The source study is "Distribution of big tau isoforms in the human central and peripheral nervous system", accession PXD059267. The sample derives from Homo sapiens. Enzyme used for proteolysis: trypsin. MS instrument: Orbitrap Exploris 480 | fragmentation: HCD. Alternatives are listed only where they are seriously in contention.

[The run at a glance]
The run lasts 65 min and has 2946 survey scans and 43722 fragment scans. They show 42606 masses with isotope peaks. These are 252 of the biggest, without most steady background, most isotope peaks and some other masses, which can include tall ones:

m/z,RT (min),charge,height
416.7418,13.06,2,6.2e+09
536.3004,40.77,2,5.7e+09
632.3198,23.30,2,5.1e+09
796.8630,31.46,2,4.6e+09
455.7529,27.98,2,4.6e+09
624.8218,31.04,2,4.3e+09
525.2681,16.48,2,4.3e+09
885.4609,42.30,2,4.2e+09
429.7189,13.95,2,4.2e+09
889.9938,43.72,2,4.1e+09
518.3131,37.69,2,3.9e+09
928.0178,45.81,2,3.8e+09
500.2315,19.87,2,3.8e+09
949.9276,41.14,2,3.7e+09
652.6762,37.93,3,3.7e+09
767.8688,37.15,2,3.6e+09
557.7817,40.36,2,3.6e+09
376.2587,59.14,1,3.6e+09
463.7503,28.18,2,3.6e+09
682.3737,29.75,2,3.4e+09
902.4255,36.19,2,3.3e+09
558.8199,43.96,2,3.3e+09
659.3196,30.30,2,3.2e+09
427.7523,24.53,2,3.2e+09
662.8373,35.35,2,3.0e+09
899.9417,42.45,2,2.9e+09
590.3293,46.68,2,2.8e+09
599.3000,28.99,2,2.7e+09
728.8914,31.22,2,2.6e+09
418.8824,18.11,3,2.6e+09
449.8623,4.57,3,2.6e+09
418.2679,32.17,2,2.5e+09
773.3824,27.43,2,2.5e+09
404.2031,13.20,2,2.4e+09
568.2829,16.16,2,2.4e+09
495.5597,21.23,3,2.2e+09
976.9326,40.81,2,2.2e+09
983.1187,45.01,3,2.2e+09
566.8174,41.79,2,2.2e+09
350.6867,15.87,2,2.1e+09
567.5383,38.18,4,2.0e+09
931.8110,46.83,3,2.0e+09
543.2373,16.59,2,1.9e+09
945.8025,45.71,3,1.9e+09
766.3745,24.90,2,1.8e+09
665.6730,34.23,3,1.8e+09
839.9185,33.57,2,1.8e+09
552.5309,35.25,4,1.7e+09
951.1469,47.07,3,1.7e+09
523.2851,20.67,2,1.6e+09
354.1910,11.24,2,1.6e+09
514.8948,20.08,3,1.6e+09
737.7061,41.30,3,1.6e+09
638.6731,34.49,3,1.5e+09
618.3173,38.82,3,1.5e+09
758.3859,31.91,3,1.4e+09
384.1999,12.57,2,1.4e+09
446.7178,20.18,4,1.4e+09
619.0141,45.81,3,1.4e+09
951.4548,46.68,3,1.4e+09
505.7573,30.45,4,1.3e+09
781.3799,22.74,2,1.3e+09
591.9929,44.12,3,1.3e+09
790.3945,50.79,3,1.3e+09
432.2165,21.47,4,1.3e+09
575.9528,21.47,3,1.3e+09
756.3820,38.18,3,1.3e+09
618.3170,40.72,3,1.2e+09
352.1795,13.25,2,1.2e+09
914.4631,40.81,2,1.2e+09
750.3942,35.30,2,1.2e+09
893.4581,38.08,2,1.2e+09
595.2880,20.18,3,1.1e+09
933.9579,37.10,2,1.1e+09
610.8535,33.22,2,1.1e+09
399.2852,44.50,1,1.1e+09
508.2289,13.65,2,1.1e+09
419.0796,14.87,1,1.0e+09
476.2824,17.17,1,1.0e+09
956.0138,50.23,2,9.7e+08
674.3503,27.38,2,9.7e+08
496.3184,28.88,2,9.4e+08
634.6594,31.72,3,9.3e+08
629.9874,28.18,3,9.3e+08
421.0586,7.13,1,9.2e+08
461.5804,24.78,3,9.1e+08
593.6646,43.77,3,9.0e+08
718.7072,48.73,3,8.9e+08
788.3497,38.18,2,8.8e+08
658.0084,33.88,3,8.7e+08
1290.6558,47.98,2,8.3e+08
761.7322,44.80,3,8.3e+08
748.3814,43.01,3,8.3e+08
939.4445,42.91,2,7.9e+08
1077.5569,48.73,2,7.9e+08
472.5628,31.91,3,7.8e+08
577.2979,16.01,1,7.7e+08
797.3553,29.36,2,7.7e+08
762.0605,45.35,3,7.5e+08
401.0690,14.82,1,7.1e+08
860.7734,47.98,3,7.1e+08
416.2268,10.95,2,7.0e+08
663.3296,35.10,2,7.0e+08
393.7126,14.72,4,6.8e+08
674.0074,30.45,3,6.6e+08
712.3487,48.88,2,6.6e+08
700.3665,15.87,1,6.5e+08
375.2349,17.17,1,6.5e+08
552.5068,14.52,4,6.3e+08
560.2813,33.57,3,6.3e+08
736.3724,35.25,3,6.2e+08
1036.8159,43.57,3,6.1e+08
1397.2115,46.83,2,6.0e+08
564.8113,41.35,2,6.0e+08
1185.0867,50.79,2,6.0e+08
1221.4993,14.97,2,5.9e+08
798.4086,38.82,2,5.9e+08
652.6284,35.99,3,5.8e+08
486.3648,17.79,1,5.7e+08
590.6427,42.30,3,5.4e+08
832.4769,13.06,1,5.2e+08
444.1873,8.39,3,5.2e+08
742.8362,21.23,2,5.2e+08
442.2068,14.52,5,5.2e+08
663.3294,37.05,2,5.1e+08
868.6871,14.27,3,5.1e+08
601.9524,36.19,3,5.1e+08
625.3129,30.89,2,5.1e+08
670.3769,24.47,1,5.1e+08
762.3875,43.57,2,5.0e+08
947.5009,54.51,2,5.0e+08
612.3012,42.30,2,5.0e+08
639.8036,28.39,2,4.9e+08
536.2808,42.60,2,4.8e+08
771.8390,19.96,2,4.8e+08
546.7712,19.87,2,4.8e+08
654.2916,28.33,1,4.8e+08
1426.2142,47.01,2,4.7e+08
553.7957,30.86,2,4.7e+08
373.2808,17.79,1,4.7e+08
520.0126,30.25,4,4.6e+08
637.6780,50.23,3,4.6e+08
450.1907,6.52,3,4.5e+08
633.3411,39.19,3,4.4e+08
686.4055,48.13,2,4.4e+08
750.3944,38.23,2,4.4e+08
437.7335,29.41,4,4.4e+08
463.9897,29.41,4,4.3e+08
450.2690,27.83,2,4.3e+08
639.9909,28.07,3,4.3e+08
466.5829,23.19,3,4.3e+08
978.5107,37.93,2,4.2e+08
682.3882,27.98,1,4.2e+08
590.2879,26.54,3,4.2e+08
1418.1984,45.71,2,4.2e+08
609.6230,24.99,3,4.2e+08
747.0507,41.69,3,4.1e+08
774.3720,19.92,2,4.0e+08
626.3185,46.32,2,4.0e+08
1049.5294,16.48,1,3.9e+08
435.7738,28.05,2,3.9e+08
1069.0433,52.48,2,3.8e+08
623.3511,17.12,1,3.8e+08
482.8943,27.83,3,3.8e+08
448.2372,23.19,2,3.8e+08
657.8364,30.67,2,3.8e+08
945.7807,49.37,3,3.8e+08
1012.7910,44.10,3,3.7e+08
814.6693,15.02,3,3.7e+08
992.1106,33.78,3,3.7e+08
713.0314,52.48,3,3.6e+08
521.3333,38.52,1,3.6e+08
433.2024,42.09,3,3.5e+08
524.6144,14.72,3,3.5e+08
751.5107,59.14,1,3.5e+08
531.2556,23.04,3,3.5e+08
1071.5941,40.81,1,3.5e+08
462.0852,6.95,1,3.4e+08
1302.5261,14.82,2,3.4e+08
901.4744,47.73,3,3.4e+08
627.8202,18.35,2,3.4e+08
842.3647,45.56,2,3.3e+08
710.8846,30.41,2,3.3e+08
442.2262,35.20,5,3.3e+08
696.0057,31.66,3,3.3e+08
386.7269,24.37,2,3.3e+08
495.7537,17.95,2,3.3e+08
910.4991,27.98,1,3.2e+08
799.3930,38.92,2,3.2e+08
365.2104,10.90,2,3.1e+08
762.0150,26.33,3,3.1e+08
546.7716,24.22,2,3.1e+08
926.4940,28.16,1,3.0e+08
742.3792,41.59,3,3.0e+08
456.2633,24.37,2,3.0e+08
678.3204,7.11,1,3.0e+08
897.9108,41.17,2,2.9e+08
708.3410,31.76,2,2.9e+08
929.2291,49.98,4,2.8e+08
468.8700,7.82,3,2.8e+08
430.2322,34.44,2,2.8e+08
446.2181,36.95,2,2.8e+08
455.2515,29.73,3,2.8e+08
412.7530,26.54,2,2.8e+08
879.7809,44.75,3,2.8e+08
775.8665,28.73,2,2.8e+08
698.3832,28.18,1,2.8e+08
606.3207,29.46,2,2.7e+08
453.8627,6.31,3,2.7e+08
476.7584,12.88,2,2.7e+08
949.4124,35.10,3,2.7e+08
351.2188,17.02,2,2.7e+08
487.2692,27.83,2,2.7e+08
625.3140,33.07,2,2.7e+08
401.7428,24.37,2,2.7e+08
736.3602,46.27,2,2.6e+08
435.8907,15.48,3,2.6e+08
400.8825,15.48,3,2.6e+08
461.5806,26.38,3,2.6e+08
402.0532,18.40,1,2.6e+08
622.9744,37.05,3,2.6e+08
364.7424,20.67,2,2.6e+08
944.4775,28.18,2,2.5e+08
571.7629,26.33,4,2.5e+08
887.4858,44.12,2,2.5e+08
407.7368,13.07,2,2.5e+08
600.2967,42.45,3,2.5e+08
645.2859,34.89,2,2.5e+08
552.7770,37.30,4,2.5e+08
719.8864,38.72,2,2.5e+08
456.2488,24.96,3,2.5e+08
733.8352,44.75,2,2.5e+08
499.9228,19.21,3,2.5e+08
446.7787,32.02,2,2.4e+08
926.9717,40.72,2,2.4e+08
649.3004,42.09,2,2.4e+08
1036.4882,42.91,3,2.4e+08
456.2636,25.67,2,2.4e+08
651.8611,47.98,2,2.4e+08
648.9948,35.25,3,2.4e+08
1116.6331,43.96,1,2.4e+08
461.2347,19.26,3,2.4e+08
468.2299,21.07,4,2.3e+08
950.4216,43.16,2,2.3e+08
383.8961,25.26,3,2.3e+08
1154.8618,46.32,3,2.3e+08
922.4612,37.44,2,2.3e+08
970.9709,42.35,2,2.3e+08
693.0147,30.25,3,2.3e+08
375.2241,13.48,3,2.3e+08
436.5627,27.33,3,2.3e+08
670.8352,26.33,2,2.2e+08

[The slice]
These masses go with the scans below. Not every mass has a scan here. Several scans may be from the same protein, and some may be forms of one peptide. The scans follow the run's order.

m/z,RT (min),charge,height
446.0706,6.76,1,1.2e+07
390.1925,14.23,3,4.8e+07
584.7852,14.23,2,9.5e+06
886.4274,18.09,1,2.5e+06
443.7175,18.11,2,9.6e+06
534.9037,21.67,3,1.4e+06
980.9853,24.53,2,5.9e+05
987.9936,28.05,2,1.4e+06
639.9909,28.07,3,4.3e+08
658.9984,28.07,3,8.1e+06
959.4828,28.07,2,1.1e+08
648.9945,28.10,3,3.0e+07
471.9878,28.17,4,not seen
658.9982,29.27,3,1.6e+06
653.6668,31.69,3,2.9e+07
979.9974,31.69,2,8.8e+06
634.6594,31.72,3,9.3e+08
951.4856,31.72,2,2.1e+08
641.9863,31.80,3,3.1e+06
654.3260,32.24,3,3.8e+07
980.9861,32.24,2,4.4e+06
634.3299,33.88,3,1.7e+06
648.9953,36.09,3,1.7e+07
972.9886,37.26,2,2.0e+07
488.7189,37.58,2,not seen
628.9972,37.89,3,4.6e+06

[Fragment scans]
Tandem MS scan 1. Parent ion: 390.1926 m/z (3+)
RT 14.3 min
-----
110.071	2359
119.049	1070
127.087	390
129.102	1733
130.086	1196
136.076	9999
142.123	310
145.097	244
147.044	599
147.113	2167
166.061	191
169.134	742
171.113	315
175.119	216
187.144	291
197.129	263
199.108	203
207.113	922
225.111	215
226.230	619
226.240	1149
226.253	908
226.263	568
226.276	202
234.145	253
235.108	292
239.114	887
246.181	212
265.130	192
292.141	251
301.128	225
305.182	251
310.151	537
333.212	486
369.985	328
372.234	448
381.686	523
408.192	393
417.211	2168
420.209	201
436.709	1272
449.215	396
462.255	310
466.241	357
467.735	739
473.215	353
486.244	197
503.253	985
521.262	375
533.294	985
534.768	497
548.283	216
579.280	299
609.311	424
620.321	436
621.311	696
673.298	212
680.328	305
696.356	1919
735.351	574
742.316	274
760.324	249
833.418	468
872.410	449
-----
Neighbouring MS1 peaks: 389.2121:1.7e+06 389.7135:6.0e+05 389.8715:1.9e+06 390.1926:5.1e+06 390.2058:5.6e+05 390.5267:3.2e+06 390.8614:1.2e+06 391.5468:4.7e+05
Candidates:
  YATHYAESVK	0.99
Peak labels: [(110.071, "immonium H"), (129.102, "y1-H2O"), (130.086, "y1-NH3"), (136.076, "immonium Y"), (147.113, "y1"), (207.113, "a2"), (235.108, "b2"), (239.114, "int. TH"), (246.181, "y2"), (292.141, "int. ATH-H2O"), (301.128, "int. HY"), (310.151, "int. ATH"), (333.212, "y3"), (417.211, "y7(2+)"), (462.255, "y4"), (467.735, "y8(2+)"), (473.215, "b4"), (503.253, "y9(2+)"), (533.294, "y5"), (696.356, "y6"), (833.418, "y7")]

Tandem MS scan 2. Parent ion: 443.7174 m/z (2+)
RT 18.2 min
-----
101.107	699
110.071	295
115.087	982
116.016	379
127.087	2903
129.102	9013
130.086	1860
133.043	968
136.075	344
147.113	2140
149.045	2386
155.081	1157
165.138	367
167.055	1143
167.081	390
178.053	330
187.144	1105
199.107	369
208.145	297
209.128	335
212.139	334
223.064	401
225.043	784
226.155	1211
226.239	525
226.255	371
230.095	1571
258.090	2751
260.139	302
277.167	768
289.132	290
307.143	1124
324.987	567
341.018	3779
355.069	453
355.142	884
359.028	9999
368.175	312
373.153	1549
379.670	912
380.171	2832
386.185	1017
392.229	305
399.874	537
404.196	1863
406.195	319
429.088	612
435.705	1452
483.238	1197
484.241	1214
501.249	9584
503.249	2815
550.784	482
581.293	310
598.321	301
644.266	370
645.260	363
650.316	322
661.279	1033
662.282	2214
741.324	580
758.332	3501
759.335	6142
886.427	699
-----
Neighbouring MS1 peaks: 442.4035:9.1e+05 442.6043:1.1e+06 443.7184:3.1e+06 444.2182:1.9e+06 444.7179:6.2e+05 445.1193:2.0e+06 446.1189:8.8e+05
Candidates:
  KPC[+57.0215]PPC[+57.0215]K	0.99
Peak labels: [(101.107, "a1"), (129.102, "y1-H2O"), (130.086, "y1-NH3"), (133.043, "immonium C(cam)"), (147.113, "y1"), (208.145, "b2-H2O"), (209.128, "b2-NH3"), (226.155, "b2"), (289.132, "y2-H2O"), (307.143, "y2"), (355.142, "int. PC[+57.0215]P"), (368.175, "b3-H2O"), (379.670, "y6(2+)"), (386.185, "b3"), (404.196, "y3"), (483.238, "b4"), (501.249, "y4"), (661.279, "y5"), (758.332, "y6"), (886.427, "parent")]

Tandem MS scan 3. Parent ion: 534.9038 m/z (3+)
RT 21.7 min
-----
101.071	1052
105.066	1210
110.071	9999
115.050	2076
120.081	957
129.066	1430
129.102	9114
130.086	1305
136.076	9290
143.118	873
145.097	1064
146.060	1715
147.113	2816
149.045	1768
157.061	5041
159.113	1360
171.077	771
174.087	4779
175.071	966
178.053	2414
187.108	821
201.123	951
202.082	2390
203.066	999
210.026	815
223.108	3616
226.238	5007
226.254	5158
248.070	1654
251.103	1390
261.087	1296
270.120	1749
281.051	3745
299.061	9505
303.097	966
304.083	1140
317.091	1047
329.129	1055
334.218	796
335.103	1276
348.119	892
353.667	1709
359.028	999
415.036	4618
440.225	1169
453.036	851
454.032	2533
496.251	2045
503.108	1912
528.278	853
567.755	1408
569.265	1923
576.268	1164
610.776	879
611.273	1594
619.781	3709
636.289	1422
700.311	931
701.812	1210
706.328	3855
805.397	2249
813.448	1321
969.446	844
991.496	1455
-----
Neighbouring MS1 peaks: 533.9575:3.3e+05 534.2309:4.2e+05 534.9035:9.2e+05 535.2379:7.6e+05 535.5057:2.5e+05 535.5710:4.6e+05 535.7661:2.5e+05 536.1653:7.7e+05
Candidates:
  NSYSC[+57.0215]SVVHEGLHN	0.99
Peak labels: [(110.071, "immonium H"), (115.050, "y1-H2O"), (136.076, "immonium Y"), (174.087, "a2"), (202.082, "b2"), (270.120, "y2"), (317.091, "int. SC[+57.0215]S-H2O"), (335.103, "int. SC[+57.0215]S"), (348.119, "b3-NH3"), (353.667, "y6(2+)"), (440.225, "y4"), (496.251, "y9(2+)"), (567.755, "y10-NH3(2+)"), (569.265, "y5"), (576.268, "y10(2+)"), (610.776, "y11-H2O(2+)"), (611.273, "y11-NH3(2+)"), (619.781, "y11(2+)"), (706.328, "y6"), (805.397, "y7"), (991.496, "y9")]

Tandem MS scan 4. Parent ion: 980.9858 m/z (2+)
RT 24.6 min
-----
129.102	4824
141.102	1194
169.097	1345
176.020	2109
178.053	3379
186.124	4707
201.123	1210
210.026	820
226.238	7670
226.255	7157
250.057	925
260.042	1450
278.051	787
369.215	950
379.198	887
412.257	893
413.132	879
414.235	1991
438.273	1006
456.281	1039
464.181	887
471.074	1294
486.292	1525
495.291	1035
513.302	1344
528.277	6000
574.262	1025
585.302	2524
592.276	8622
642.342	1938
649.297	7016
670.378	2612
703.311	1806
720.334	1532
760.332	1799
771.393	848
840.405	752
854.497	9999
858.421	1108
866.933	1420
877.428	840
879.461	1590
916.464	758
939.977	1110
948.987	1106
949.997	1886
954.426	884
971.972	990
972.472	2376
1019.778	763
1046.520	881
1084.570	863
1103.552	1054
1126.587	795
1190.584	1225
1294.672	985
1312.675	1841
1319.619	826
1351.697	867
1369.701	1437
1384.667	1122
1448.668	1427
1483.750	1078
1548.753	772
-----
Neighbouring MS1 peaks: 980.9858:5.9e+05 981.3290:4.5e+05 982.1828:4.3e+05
Candidates: none found

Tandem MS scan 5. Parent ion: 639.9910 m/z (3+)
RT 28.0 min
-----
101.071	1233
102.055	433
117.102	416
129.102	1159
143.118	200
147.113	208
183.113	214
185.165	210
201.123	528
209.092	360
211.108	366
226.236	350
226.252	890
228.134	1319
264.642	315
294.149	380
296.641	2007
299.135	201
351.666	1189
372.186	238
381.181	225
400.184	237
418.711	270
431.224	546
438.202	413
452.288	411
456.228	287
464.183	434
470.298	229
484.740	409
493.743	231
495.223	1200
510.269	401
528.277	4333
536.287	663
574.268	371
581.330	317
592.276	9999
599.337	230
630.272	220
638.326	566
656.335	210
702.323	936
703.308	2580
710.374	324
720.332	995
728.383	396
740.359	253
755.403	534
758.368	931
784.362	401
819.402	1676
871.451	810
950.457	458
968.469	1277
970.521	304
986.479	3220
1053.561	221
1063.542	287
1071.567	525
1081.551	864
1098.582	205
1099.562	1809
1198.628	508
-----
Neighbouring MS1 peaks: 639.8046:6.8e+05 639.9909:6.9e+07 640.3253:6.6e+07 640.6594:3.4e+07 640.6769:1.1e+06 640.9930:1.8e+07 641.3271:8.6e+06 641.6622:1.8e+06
Candidates:
  EVKLEESGGGLVQPGGSM[+15.9949]K	0.99
Peak labels: [(101.071, "immonium Q"), (102.055, "a1"), (129.102, "y1-H2O"), (147.113, "y1"), (201.123, "a2"), (211.108, "b2-H2O"), (228.134, "int. VQ"), (264.642, "y6-CH4SO(2+)"), (294.149, "y2"), (296.641, "y6(2+)"), (299.135, "int. PGGS"), (351.666, "y7-H2O(2+)"), (381.181, "y3"), (431.224, "y5-CH4SO"), (438.202, "y4"), (452.288, "b4-H2O"), (456.228, "b9-H2O(2+)"), (470.298, "b4"), (484.740, "b10-H2O(2+)"), (493.743, "b10(2+)"), (495.223, "y5"), (528.277, "y6-CH4SO"), (574.268, "y6-H2O"), (581.330, "b5-H2O"), (592.276, "y6"), (599.337, "b5"), (656.335, "y7-CH4SO"), (702.323, "y7-H2O"), (703.308, "y7-NH3"), (710.374, "b6-H2O"), (720.332, "y7"), (728.383, "b6"), (755.403, "y8-CH4SO"), (819.402, "y8"), (968.469, "b10-H2O"), (986.479, "b10"), (1071.567, "a11"), (1081.551, "b11-H2O"), (1099.562, "b11"), (1198.628, "b12")]

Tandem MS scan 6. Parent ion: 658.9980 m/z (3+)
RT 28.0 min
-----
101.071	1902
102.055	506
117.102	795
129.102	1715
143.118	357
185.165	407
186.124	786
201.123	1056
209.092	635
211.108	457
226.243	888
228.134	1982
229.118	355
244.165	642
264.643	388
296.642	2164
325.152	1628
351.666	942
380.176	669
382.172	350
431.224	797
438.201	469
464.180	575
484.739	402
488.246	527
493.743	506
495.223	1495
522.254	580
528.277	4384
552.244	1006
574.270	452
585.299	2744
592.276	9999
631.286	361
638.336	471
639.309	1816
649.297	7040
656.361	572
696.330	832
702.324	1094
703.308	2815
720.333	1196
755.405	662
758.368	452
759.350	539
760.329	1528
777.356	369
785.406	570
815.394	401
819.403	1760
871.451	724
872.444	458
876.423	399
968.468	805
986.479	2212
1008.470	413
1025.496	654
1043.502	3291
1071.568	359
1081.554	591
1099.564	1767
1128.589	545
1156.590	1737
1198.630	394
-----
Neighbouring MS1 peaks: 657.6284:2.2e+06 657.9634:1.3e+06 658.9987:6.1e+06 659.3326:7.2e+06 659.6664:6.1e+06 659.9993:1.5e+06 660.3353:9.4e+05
Candidates:
  EVK[+57.0215]LEESGGGLVQPGGSM[+15.9949]K	0.35
  EVKLE[+57.0215]ESGGGLVQPGGSM[+15.9949]K	0.30
Peak labels (best match): [(101.071, "immonium Q"), (102.055, "a1"), (129.102, "y1-H2O"), (201.123, "a2"), (211.108, "b2-H2O"), (228.134, "int. VQ"), (229.118, "b2"), (264.643, "y6-CH4SO(2+)"), (296.642, "y6(2+)"), (351.666, "y7-H2O(2+)"), (431.224, "y5-CH4SO"), (438.201, "y4"), (484.739, "b9-H2O(2+)"), (493.743, "b9(2+)"), (495.223, "y5"), (522.254, "b10(2+)"), (528.277, "y6-CH4SO"), (574.270, "y6-H2O"), (592.276, "y6"), (656.361, "b5"), (702.324, "y7-H2O"), (703.308, "y7-NH3"), (720.333, "y7"), (755.405, "y8-CH4SO"), (785.406, "b6"), (819.403, "y8"), (872.444, "b7"), (968.468, "b9-H2O"), (986.479, "b9"), (1025.496, "b10-H2O"), (1043.502, "b10"), (1128.589, "a11"), (1156.590, "b11")]

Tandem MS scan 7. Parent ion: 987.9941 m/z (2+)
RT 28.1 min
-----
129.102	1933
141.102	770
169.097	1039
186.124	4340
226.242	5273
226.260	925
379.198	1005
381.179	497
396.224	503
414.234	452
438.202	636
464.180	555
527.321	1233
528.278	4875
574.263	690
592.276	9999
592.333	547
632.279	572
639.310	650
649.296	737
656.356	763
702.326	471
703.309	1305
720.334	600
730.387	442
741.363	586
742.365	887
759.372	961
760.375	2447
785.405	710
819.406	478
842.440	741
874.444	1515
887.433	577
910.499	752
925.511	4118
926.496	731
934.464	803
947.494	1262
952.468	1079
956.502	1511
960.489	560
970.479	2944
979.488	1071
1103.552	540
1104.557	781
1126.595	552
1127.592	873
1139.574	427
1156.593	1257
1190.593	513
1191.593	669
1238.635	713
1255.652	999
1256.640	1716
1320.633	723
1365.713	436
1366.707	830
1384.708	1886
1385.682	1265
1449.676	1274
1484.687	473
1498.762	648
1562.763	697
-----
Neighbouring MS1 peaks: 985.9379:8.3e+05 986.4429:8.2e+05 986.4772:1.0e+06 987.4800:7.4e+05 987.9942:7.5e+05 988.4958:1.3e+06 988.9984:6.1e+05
Candidates:
  EVK[+57.0215]LEESGGGLVQPGGSM[+15.9949]K	0.35
  E[+57.0215]VKLEESGGGLVQPGGSM[+15.9949]K	0.25
  [+57.0215]-EVKLEESGGGLVQPGGSM[+15.9949]K	0.10
Peak labels (best match): [(129.102, "y1-H2O"), (381.179, "y3"), (396.224, "b3-H2O"), (414.234, "b3"), (438.202, "y4"), (527.321, "b4"), (528.278, "y6-CH4SO"), (574.263, "y6-H2O"), (592.276, "y6"), (656.356, "b5"), (702.326, "y7-H2O"), (703.309, "y7-NH3"), (720.334, "y7"), (785.405, "b6"), (819.406, "y8"), (925.511, "y10-CH4SO"), (979.488, "parent-NH3(2+)"), (1103.552, "y12"), (1139.574, "b11-NH3"), (1156.593, "b11"), (1190.593, "y13"), (1191.593, "y13 iso1"), (1238.635, "b12-NH3"), (1255.652, "b12"), (1365.713, "b13-H2O")]

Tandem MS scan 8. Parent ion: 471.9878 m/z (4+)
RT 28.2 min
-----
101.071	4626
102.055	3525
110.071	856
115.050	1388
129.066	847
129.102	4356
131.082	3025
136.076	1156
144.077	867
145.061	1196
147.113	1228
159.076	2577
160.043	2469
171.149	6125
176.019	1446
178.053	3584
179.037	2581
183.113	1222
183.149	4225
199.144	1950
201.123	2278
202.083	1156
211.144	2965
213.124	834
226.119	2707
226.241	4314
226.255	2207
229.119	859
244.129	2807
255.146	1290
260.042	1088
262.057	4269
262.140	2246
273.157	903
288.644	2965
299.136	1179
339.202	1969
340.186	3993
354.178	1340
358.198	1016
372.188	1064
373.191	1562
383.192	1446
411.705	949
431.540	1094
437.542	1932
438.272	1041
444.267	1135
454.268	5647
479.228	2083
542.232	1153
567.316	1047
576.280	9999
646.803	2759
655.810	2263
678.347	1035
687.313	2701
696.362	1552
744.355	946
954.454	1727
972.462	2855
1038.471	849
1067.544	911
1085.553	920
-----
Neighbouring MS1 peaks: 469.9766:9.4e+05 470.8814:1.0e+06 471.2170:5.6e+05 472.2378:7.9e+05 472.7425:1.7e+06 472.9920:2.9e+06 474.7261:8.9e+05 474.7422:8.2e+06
Candidates:
  EVKLEESGGGLVQ[-17.0265]PGGSMK	0.30
Peak labels: [(102.055, "a1"), (129.102, "y1-H2O"), (147.113, "y1"), (201.123, "a2"), (202.083, "int. SGG"), (229.119, "b2"), (288.644, "y6(2+)"), (299.136, "int. PGGS"), (339.202, "b3-H2O"), (340.186, "b3-NH3"), (479.228, "y5"), (576.280, "y6"), (687.313, "y7")]

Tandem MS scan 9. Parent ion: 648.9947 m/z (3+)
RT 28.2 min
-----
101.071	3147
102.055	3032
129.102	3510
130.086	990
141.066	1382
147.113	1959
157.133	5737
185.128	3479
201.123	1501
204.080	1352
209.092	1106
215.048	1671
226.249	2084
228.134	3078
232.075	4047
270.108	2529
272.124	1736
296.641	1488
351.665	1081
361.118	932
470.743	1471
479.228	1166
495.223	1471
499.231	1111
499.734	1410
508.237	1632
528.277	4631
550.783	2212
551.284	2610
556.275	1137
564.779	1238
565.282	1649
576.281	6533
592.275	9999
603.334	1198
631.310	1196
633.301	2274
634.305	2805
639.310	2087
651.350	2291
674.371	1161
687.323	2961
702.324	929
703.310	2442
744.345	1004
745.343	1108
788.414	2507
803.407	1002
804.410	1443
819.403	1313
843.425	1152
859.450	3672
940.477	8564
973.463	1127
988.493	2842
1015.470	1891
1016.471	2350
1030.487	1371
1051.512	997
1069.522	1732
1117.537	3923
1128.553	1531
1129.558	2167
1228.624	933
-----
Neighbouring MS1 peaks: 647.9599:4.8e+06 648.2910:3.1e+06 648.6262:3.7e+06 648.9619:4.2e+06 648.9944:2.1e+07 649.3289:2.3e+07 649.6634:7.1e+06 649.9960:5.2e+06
Candidates:
  [+43.0058]-EVKLEESGGGLVQPGGSMK	0.35
  EVK[+43.0058]LEESGGGLVQPGGSMK	0.05
Peak labels (best match): [(101.071, "immonium Q"), (102.055, "immonium E"), (129.102, "y1-H2O"), (130.086, "y1-NH3"), (147.113, "y1"), (272.124, "b2"), (479.228, "y5"), (576.281, "y6"), (803.407, "y8")]

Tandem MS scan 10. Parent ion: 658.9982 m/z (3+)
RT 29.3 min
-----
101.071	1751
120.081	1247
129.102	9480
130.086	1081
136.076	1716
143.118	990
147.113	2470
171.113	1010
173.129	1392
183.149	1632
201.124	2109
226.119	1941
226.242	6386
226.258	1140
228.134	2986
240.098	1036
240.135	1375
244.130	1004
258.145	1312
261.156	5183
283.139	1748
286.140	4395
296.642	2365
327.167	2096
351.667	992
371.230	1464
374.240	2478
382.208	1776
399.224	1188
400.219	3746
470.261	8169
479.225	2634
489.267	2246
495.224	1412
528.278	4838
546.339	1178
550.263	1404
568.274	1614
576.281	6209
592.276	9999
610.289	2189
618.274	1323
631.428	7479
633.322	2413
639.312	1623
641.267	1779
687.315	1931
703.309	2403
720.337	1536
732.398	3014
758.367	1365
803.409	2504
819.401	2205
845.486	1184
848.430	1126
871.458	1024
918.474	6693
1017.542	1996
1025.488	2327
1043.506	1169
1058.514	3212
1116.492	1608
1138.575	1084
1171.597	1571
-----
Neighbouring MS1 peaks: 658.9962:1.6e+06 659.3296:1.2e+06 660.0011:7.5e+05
Candidates:
  [+57.0215]-EVKLEESGGGLVQPGGSM[+15.9949]K	0.25
  E[+57.0215]VKLEESGGGLVQPGGSM[+15.9949]K	0.05
Peak labels (best match): [(101.071, "immonium Q"), (129.102, "y1-H2O"), (130.086, "y1-NH3"), (147.113, "y1"), (228.134, "int. GGL"), (258.145, "a2"), (283.139, "int. QPG"), (286.140, "b2"), (296.642, "y6(2+)"), (351.667, "y7-H2O(2+)"), (371.230, "int. KLE"), (382.208, "int. VQPG"), (495.224, "y5"), (528.278, "y6-CH4SO"), (592.276, "y6"), (703.309, "y7-NH3"), (720.337, "y7"), (819.401, "y8"), (1025.488, "b10-H2O"), (1043.506, "b10"), (1138.575, "b11-H2O")]

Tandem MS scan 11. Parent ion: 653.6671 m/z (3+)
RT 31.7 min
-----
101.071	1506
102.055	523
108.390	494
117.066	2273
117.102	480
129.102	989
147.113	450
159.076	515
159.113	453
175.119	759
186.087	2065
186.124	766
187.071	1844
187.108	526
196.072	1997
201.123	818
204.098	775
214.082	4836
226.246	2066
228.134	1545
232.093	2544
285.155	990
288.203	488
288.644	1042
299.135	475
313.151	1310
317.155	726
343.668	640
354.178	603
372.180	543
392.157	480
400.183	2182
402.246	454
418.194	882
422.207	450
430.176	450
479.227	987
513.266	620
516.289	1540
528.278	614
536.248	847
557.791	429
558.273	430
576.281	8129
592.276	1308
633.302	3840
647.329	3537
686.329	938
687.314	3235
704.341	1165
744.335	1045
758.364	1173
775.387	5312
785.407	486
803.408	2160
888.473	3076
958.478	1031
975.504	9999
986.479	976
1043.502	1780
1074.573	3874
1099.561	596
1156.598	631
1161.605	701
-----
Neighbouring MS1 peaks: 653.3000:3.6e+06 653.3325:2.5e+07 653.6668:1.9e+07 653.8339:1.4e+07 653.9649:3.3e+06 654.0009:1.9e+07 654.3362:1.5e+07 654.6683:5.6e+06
Against scan 5, this peptide measures about 41.03 Da heavier. Shared peaks include scan 5's y1. Moved by the same mass: scan 5's y3 to 422.207 (y4 here), y4 to 479.227 (y5 here).
Candidates:
  [+57.0215]-EVKLEESGGGLVQPGGSMK	0.60
  E[+57.0215]VKLEESGGGLVQPGGSMK	0.10
  EVK[+57.0215]LEESGGGLVQPGGSMK	0.05
Peak labels (best match): [(101.071, "immonium Q"), (102.055, "immonium E"), (129.102, "y1-H2O"), (147.113, "y1"), (159.076, "a1"), (187.071, "b1"), (228.134, "int. GGL"), (285.155, "int. GGGL"), (288.644, "y6(2+)"), (299.135, "int. PGGS"), (343.668, "y7-H2O(2+)"), (422.207, "y4"), (430.176, "int. PGGSM"), (479.227, "y5"), (558.273, "y6-H2O"), (576.281, "y6"), (686.329, "y7-H2O"), (687.314, "y7-NH3"), (704.341, "y7"), (785.407, "b6"), (803.408, "y8"), (958.478, "a9"), (986.479, "b9"), (1043.502, "b10")]

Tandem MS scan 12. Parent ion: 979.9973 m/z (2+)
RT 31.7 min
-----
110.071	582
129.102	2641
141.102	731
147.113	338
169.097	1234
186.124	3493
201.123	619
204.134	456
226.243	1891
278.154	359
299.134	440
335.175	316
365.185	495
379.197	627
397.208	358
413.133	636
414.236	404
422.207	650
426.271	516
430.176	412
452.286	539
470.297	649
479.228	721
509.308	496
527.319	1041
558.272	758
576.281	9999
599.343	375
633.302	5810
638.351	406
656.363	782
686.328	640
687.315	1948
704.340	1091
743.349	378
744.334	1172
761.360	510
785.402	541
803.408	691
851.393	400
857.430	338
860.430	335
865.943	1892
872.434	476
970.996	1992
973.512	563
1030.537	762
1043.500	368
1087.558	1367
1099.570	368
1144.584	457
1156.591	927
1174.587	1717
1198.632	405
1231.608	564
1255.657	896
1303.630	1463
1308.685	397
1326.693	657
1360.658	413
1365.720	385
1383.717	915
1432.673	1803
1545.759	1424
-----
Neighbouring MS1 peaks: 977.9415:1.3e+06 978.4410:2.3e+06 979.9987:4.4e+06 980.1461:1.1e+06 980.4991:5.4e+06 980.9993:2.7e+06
Compared with scan 5, the neutral mass is about 41.03 Da heavier. The peaks in common include that scan's y1. Shifted by that mass: scan 5's y3 to 422.207 (y4 here), y4 to 479.228 (y5 here).
Candidates:
  EVK[+57.0215]LEESGGGLVQPGGSMK	0.65
  [+57.0215]-EVKLEESGGGLVQPGGSMK	0.10
Peak labels (best match): [(129.102, "y1-H2O"), (147.113, "y1"), (201.123, "a2"), (278.154, "y2"), (299.134, "int. PGGS"), (365.185, "y3"), (397.208, "b3-NH3"), (414.236, "b3"), (422.207, "y4"), (430.176, "int. PGGSM"), (479.228, "y5"), (509.308, "b4-H2O"), (527.319, "b4"), (558.272, "y6-H2O"), (576.281, "y6"), (638.351, "b5-H2O"), (656.363, "b5"), (686.328, "y7-H2O"), (687.315, "y7-NH3"), (704.340, "y7"), (785.402, "b6"), (803.408, "y8"), (857.430, "y17-NH3(2+)"), (865.943, "y17(2+)"), (872.434, "b7"), (970.996, "parent-H2O(2+)"), (973.512, "y10"), (1030.537, "y11"), (1043.500, "b10"), (1087.558, "y12"), (1156.591, "b11"), (1174.587, "y13"), (1255.657, "b12"), (1303.630, "y14"), (1383.717, "b13"), (1432.673, "y15"), (1545.759, "y16")]

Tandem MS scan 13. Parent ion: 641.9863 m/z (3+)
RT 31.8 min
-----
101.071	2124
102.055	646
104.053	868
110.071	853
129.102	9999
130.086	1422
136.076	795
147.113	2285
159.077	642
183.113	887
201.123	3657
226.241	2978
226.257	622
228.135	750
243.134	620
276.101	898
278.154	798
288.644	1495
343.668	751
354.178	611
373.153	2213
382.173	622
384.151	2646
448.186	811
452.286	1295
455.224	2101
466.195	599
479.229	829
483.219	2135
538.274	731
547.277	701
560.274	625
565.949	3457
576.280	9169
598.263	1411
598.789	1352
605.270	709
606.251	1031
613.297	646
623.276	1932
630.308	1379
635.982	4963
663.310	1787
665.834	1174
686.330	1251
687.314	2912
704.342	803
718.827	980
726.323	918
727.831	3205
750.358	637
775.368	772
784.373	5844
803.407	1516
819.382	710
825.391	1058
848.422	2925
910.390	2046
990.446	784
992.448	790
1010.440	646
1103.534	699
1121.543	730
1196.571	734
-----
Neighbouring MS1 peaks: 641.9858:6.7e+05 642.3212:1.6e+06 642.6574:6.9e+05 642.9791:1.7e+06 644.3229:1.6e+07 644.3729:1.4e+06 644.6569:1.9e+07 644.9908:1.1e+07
Candidates:
  EVKLEESGGGLVQPGGSMK + a sodium ion in place of a proton (+21.982 Da) (site open)	0.90
Peak labels: [(101.071, "immonium Q"), (102.055, "a1"), (104.053, "immonium M"), (129.102, "y1-H2O"), (130.086, "y1-NH3"), (147.113, "y1"), (201.123, "a2"), (228.135, "int. VQ"), (243.134, "int. LE"), (276.101, "int. GSM"), (278.154, "y2"), (288.644, "y6(2+)"), (343.668, "y7-H2O(2+)"), (452.286, "b4-H2O"), (479.229, "y5"), (565.949, "y17(3+)"), (576.280, "y6"), (635.982, "parent-H2O(3+)"), (663.310, "y14(2+)"), (665.834, "b13-H2O(2+)"), (686.330, "y7-H2O"), (687.314, "y7-NH3"), (704.342, "y7"), (718.827, "y15-H2O(2+)"), (727.831, "y15(2+)"), (750.358, "b6"), (775.368, "y16-H2O(2+)"), (784.373, "y16(2+)"), (803.407, "y8"), (819.382, "b7-H2O"), (848.422, "y17(2+)"), (990.446, "b10-H2O"), (1103.534, "b11-H2O"), (1121.543, "b11")]

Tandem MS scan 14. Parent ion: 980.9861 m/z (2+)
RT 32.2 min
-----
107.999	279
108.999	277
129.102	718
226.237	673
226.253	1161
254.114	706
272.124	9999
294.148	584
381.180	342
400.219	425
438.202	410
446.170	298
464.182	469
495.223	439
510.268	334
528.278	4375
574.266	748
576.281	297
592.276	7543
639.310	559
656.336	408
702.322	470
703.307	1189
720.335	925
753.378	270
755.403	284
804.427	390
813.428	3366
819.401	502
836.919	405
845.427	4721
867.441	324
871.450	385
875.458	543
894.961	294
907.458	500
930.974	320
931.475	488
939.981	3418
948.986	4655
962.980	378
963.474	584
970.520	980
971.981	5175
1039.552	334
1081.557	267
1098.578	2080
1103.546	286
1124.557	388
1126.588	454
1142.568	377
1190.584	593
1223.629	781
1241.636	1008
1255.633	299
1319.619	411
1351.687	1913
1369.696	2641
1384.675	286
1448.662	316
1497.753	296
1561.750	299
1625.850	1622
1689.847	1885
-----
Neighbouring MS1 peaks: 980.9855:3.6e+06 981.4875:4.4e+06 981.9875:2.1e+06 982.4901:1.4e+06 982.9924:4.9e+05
Compared with scan 5, this peptide measures about 43.01 Da heavier. Recurring here: scan 5's y2, y3, y4, y5, y6, y7 and y8. Shifted by that mass: scan 5's b11 to 1142.568, b12 to 1241.636.
Candidates:
  [+43.0058]-EVKLEESGGGLVQPGGSM[+15.9949]K	0.80
Peak labels: [(129.102, "y1-H2O"), (254.114, "b2-H2O"), (272.124, "b2"), (294.148, "y2"), (381.180, "y3"), (400.219, "b3"), (438.202, "y4"), (446.170, "int. PGGSM[+15.9949]"), (495.223, "y5"), (528.278, "y6-CH4SO"), (574.266, "y6-H2O"), (592.276, "y6"), (656.336, "y7-CH4SO"), (702.322, "y7-H2O"), (703.307, "y7-NH3"), (720.335, "y7"), (753.378, "b6-H2O"), (755.403, "y8-CH4SO"), (813.428, "y17-CH4SO(2+)"), (819.401, "y8"), (836.919, "y17-NH3(2+)"), (845.427, "y17(2+)"), (894.961, "y18(2+)"), (948.986, "parent-CH4SO(2+)"), (971.981, "parent-H2O(2+)"), (1039.552, "y12-CH4SO"), (1103.546, "y12"), (1124.557, "b11-H2O"), (1126.588, "y13-CH4SO"), (1142.568, "b11"), (1190.584, "y13"), (1223.629, "b12-H2O"), (1241.636, "b12"), (1255.633, "y14-CH4SO"), (1319.619, "y14"), (1351.687, "b13-H2O"), (1369.696, "b13"), (1384.675, "y15-CH4SO"), (1448.662, "y15"), (1497.753, "y16-CH4SO"), (1561.750, "y16"), (1625.850, "y17-CH4SO"), (1689.847, "y17")]

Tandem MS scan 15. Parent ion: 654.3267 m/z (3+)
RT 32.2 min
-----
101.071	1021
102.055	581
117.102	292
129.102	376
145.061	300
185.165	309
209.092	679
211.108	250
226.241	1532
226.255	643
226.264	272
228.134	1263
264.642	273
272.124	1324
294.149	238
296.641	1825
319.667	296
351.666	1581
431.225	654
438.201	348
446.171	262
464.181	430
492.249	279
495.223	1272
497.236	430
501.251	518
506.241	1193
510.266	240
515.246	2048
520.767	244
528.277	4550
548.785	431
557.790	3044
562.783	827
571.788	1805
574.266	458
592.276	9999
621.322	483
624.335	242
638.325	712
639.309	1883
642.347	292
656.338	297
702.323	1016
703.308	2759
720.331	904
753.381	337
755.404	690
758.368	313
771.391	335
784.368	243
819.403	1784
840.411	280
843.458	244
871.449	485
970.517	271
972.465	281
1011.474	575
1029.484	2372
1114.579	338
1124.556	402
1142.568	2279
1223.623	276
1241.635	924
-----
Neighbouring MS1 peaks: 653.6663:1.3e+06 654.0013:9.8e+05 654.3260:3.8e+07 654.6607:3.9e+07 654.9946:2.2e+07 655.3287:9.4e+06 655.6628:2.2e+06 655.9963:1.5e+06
Against scan 5, this peptide measures about 43.01 Da heavier. Shared peaks include that scan's y2, y4, y5, y6, y6(2+), y7 and y8. Shifted by that mass, divided by the ion's charge: that scan's b5 to 642.347, b6 to 771.391, b10 to 1029.484, b10(2+) to 515.246, b11 to 1142.568.
Candidates:
  [+43.0058]-EVKLEESGGGLVQPGGSM[+15.9949]K	0.80
Peak labels: [(101.071, "immonium Q"), (102.055, "immonium E"), (129.102, "y1-H2O"), (145.061, "a1"), (228.134, "int. VQ"), (264.642, "y6-CH4SO(2+)"), (272.124, "b2"), (294.149, "y2"), (296.641, "y6(2+)"), (351.666, "y7-H2O(2+)"), (431.225, "y5-CH4SO"), (438.201, "y4"), (446.171, "int. PGGSM[+15.9949]"), (495.223, "y5"), (506.241, "b10-H2O(2+)"), (515.246, "b10(2+)"), (528.277, "y6-CH4SO"), (562.783, "b11-H2O(2+)"), (571.788, "b11(2+)"), (574.266, "y6-H2O"), (592.276, "y6"), (621.322, "b12(2+)"), (624.335, "b5-H2O"), (642.347, "b5"), (656.338, "y7-CH4SO"), (702.323, "y7-H2O"), (703.308, "y7-NH3"), (720.331, "y7"), (753.381, "b6-H2O"), (755.404, "y8-CH4SO"), (771.391, "b6"), (819.403, "y8"), (840.411, "b7-H2O"), (972.465, "b9"), (1011.474, "b10-H2O"), (1029.484, "b10"), (1114.579, "a11"), (1124.556, "b11-H2O"), (1142.568, "b11"), (1223.623, "b12-H2O"), (1241.635, "b12")]

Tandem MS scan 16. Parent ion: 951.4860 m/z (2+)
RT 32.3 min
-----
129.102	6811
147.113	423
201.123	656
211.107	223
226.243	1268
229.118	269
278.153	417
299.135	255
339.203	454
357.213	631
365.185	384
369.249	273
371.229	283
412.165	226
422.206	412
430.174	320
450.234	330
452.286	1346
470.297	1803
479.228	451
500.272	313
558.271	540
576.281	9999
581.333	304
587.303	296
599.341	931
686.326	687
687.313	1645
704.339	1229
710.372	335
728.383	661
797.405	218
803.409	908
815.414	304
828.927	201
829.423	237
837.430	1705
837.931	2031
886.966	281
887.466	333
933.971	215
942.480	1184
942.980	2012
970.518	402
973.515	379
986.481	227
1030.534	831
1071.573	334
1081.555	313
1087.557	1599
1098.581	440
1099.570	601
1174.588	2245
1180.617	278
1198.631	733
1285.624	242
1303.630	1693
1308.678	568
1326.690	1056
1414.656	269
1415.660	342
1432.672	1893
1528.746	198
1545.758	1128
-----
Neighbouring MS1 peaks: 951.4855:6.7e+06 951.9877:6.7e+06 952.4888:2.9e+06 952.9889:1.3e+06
Relative to scan 5, this peptide measures about 15.99 Da lighter. The peaks in common include that scan's b4, b5, b6, b10, b11, b12 and y1. Moved by the same mass: scan 5's y2 to 278.153, y3 to 365.185, y4 to 422.206, y5 to 479.228, y6 to 576.281.
Candidates:
  EVKLEESGGGLVQPGGSMK	0.99
Peak labels: [(129.102, "y1-H2O"), (147.113, "y1"), (201.123, "a2"), (211.107, "b2-H2O"), (229.118, "b2"), (278.153, "y2"), (299.135, "int. PGGS"), (339.203, "b3-H2O"), (357.213, "b3"), (365.185, "y3"), (371.229, "int. KLE"), (422.206, "y4"), (430.174, "int. PGGSM"), (450.234, "y9-NH3(2+)"), (452.286, "b4-H2O"), (470.297, "b4"), (479.228, "y5"), (500.272, "int. KLEE"), (558.271, "y6-H2O"), (576.281, "y6"), (581.333, "b5-H2O"), (599.341, "b5"), (686.326, "y7-H2O"), (687.313, "y7-NH3"), (704.339, "y7"), (710.372, "b6-H2O"), (728.383, "b6"), (797.405, "b7-H2O"), (803.409, "y8"), (815.414, "b7"), (837.430, "y17(2+)"), (837.931, "y17(2+) iso1"), (886.966, "y18(2+)"), (887.466, "y18(2+) iso1"), (942.480, "parent-H2O(2+)"), (942.980, "parent-NH3(2+)"), (973.515, "y10"), (986.481, "b10"), (1030.534, "y11"), (1071.573, "a11"), (1081.555, "b11-H2O"), (1087.557, "y12"), (1099.570, "b11"), (1174.588, "y13"), (1180.617, "b12-H2O"), (1198.631, "b12"), (1285.624, "y14-H2O"), (1303.630, "y14"), (1308.678, "b13-H2O"), (1326.690, "b13"), (1414.656, "y15-H2O"), (1415.660, "y15-H2O iso1"), (1432.672, "y15"), (1545.758, "y16")]

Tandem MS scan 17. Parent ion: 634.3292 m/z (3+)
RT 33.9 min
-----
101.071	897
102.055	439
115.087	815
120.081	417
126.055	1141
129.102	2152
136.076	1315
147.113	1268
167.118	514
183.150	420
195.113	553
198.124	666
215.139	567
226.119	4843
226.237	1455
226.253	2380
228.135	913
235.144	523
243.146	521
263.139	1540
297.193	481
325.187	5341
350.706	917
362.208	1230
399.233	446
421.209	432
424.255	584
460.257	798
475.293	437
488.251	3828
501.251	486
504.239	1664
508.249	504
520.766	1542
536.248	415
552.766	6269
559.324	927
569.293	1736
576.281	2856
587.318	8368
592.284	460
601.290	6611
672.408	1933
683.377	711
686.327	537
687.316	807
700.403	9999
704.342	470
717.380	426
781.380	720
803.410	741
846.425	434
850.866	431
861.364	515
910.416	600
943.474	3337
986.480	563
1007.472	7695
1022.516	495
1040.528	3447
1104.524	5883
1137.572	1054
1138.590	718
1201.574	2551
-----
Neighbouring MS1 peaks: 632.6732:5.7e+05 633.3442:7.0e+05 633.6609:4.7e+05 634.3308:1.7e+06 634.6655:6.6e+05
Candidates:
  PQVYVLPPPEEEM[+15.9949]TKK	0.99
Peak labels: [(101.071, "immonium Q"), (102.055, "immonium E"), (129.102, "y1-H2O"), (136.076, "immonium Y"), (147.113, "y1"), (167.118, "int. PP-CO"), (195.113, "int. PP"), (198.124, "a2"), (226.119, "b2"), (228.135, "int. QV"), (235.144, "int. VY-CO"), (263.139, "int. VY"), (297.193, "a3"), (325.187, "b3"), (362.208, "int. VYV"), (421.209, "int. PPPE"), (460.257, "a4"), (475.293, "int. VYVL"), (488.251, "b4"), (504.239, "y8(2+)"), (520.766, "y9-CH4SO(2+)"), (552.766, "y9(2+)"), (559.324, "a5"), (569.293, "y10-CH4SO(2+)"), (587.318, "b5"), (592.284, "y10-H2O(2+)"), (601.290, "y10(2+)"), (672.408, "a6"), (683.377, "b6-NH3"), (700.403, "b6"), (717.380, "y6-CH4SO"), (781.380, "y6"), (846.425, "y7-CH4SO"), (910.416, "y7"), (943.474, "y8-CH4SO"), (1007.472, "y8"), (1040.528, "y9-CH4SO"), (1104.524, "y9"), (1137.572, "y10-CH4SO"), (1201.574, "y10")]

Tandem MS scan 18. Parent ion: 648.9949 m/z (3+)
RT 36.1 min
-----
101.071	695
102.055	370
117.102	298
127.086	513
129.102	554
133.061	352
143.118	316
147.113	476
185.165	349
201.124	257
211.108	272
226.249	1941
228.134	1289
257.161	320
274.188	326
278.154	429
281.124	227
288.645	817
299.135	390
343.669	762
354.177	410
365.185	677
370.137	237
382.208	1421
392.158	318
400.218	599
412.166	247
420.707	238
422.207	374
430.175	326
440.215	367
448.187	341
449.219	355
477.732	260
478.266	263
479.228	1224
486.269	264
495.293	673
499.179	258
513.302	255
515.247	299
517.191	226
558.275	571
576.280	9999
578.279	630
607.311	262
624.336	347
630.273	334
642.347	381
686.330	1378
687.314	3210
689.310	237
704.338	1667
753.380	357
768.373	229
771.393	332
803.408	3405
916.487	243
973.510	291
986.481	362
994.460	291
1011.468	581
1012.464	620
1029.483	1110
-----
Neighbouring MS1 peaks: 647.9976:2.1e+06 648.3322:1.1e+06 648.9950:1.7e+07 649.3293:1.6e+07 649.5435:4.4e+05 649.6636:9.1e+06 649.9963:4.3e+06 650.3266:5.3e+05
Against scan 16, the neutral mass is about 43.01 Da heavier. Recurring here: scan 16's y2, y3, y4, y5, y6, y7, y8 and y10. Moved by the same mass: that scan's b3 to 400.218, b4 to 513.302, b5 to 642.347, b6 to 771.393, b10 to 1029.483.
Candidates:
  EVK[+43.0058]LEESGGGLVQPGGSMK	0.85
Peak labels: [(101.071, "immonium Q"), (102.055, "a1"), (129.102, "y1-H2O"), (147.113, "y1"), (201.124, "a2"), (211.108, "b2-H2O"), (228.134, "int. VQ"), (278.154, "y2"), (288.645, "y6(2+)"), (299.135, "int. PGGS"), (343.669, "y7-H2O(2+)"), (365.185, "y3"), (382.208, "b3-H2O"), (400.218, "b3"), (420.707, "b7-H2O(2+)"), (422.207, "y4"), (430.175, "int. PGGSM"), (449.219, "b8-H2O(2+)"), (477.732, "b9-H2O(2+)"), (479.228, "y5"), (495.293, "b4-H2O"), (513.302, "b4"), (515.247, "b10(2+)"), (558.275, "y6-H2O"), (576.280, "y6"), (624.336, "b5-H2O"), (642.347, "b5"), (686.330, "y7-H2O"), (687.314, "y7-NH3"), (704.338, "y7"), (753.380, "b6-H2O"), (771.393, "b6"), (803.408, "y8"), (916.487, "y9"), (973.510, "y10"), (1011.468, "b10-H2O"), (1012.464, "b10-NH3"), (1029.483, "b10")]

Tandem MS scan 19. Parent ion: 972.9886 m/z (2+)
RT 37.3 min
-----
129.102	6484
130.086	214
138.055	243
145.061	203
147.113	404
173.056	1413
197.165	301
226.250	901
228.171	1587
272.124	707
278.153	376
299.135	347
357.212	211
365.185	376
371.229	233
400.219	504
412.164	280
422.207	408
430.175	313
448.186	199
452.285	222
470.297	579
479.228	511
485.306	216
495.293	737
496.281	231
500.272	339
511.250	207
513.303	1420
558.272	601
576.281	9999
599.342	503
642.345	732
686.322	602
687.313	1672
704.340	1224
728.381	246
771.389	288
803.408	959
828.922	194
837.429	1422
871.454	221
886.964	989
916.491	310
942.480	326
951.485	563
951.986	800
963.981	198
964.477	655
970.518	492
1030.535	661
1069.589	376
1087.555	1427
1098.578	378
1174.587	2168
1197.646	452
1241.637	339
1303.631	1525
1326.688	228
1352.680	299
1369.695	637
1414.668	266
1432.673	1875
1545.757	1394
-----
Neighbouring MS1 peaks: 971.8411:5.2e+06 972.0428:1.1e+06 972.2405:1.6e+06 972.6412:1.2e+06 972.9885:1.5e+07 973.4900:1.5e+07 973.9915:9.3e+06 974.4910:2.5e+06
The same neutral mass as scan 18, at another charge. A modification may sit on another residue here, which would move the fragments between the two sites. The peaks in common include scan 18's y2, y3, y4, y5, y6, y7, y8 and y9.
Candidates:
  [+43.0058]-EVKLEESGGGLVQPGGSMK	0.90
Peak labels: [(129.102, "y1-H2O"), (130.086, "y1-NH3"), (145.061, "a1"), (147.113, "y1"), (173.056, "b1"), (228.171, "int. VK"), (272.124, "b2"), (278.153, "y2"), (299.135, "int. PGGS"), (365.185, "y3"), (371.229, "int. KLE"), (400.219, "b3"), (422.207, "y4"), (430.175, "int. PGGSM"), (470.297, "int. VKLE"), (479.228, "y5"), (485.306, "a4"), (495.293, "b4-H2O"), (496.281, "b4-NH3"), (500.272, "int. KLEE"), (513.303, "b4"), (558.272, "y6-H2O"), (576.281, "y6"), (642.345, "b5"), (686.322, "y7-H2O"), (687.313, "y7-NH3"), (704.340, "y7"), (771.389, "b6"), (803.408, "y8"), (828.922, "y17-NH3(2+)"), (837.429, "y17(2+)"), (886.964, "y18(2+)"), (916.491, "y9"), (963.981, "parent-H2O(2+)"), (964.477, "parent-NH3(2+)"), (1030.535, "y11"), (1087.555, "y12"), (1174.587, "y13"), (1241.637, "b12"), (1303.631, "y14"), (1352.680, "b13-NH3"), (1369.695, "b13"), (1414.668, "y15-H2O"), (1432.673, "y15"), (1545.757, "y16")]

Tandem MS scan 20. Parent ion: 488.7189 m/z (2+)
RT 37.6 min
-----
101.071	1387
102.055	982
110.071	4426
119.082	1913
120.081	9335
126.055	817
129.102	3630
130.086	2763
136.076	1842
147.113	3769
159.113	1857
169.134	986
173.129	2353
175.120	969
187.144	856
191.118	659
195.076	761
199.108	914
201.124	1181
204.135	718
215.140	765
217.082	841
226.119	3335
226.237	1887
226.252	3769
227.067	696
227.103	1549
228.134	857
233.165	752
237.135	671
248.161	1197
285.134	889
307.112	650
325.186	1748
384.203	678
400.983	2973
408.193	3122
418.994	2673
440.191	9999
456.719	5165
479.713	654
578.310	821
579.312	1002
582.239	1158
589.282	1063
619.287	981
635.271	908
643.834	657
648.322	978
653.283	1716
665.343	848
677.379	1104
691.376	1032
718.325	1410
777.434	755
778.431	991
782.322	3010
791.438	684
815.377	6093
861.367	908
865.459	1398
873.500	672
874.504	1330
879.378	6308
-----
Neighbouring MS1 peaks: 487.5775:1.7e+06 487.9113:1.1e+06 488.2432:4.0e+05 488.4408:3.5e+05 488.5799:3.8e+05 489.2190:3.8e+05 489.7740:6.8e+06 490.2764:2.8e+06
Candidates:
  PPEEEM[+15.9949]TK	0.99
Peak labels: [(102.055, "immonium E"), (129.102, "y1-H2O"), (130.086, "y1-NH3"), (147.113, "y1"), (248.161, "y2"), (408.193, "y7-CH4SO(2+)"), (440.191, "y7(2+)"), (456.719, "parent-CH4SO(2+)"), (479.713, "parent-H2O(2+)"), (582.239, "b5"), (589.282, "y5-CH4SO"), (635.271, "y5-H2O"), (653.283, "y5"), (718.325, "y6-CH4SO"), (782.322, "y6"), (815.377, "y7-CH4SO"), (861.367, "y7-H2O"), (879.378, "y7")]

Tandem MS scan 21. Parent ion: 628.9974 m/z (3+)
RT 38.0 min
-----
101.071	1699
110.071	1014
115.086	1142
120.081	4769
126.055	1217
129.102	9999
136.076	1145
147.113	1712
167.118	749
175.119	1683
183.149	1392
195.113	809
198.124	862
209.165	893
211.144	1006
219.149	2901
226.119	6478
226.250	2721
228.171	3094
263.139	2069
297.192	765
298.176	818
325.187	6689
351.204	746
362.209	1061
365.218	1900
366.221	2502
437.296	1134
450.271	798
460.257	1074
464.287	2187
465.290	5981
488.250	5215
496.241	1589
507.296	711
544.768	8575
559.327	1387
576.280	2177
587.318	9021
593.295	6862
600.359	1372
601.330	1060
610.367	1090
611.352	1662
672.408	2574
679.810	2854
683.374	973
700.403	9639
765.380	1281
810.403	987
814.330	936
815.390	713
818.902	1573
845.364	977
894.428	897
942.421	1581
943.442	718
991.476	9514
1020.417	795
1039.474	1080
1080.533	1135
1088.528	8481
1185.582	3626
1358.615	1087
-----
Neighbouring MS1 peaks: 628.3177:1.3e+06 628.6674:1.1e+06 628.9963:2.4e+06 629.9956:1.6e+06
Compared with scan 17, the neutral mass is about 16.00 Da lighter. Shared peaks include that scan's b2, b3, b4, b5, b6 and y1. Moved by the same mass, divided by the ion's charge: scan 17's y6 to 765.380, y7 to 894.428, y8 to 991.476, y8(2+) to 496.241, y9 to 1088.528.
Candidates:
  PQVYVLPPPEEEMTKK	0.99
Peak labels: [(101.071, "immonium Q"), (129.102, "y1-H2O"), (136.076, "immonium Y"), (147.113, "y1"), (167.118, "int. PP-CO"), (183.149, "int. LP-CO"), (195.113, "int. PP"), (198.124, "a2"), (211.144, "int. LP"), (226.119, "b2"), (263.139, "int. VY"), (297.192, "a3"), (325.187, "b3"), (362.209, "int. VYV"), (460.257, "a4"), (488.250, "b4"), (496.241, "y8(2+)"), (507.296, "y4"), (544.768, "y9(2+)"), (559.327, "a5"), (587.318, "b5"), (593.295, "y10(2+)"), (672.408, "a6"), (683.374, "b6-NH3"), (700.403, "b6"), (765.380, "y6"), (894.428, "y7"), (991.476, "y8"), (1088.528, "y9"), (1185.582, "y10")]

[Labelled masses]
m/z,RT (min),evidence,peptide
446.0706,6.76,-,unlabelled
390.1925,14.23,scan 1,YATHYAESVK
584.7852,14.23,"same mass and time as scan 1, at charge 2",YATHYAESVK
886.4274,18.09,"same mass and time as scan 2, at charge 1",KPC[+57.0215]PPC[+57.0215]K
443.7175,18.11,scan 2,KPC[+57.0215]PPC[+57.0215]K
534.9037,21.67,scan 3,NSYSC[+57.0215]SVVHEGLHN
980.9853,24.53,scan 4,unlabelled
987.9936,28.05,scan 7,EVK[+57.0215]LEESGGGLVQPGGSM[+15.9949]K (only a guess)
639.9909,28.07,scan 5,EVKLEESGGGLVQPGGSM[+15.9949]K
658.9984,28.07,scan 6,EVK[+57.0215]LEESGGGLVQPGGSM[+15.9949]K (only a guess)
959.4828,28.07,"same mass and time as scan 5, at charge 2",EVKLEESGGGLVQPGGSM[+15.9949]K
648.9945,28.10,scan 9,[+43.0058]-EVKLEESGGGLVQPGGSMK (only a guess)
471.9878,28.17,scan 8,EVKLEESGGGLVQ[-17.0265]PGGSMK (only a guess)
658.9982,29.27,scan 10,[+57.0215]-EVKLEESGGGLVQPGGSM[+15.9949]K (only a guess)
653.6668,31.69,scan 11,[+57.0215]-EVKLEESGGGLVQPGGSMK (uncertain)
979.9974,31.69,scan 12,EVK[+57.0215]LEESGGGLVQPGGSMK (uncertain)
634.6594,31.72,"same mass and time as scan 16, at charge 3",EVKLEESGGGLVQPGGSMK
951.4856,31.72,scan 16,EVKLEESGGGLVQPGGSMK
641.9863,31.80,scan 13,"EVKLEESGGGLVQPGGSMK, carrying a sodium ion in place of a proton (+21.982 Da) at an undetermined site"
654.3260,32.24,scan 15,[+43.0058]-EVKLEESGGGLVQPGGSM[+15.9949]K (uncertain)
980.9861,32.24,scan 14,[+43.0058]-EVKLEESGGGLVQPGGSM[+15.9949]K (uncertain)
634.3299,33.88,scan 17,PQVYVLPPPEEEM[+15.9949]TKK
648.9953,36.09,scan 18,EVK[+43.0058]LEESGGGLVQPGGSMK
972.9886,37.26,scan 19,[+43.0058]-EVKLEESGGGLVQPGGSMK
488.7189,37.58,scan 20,PPEEEM[+15.9949]TK
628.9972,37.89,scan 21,PQVYVLPPPEEEMTKK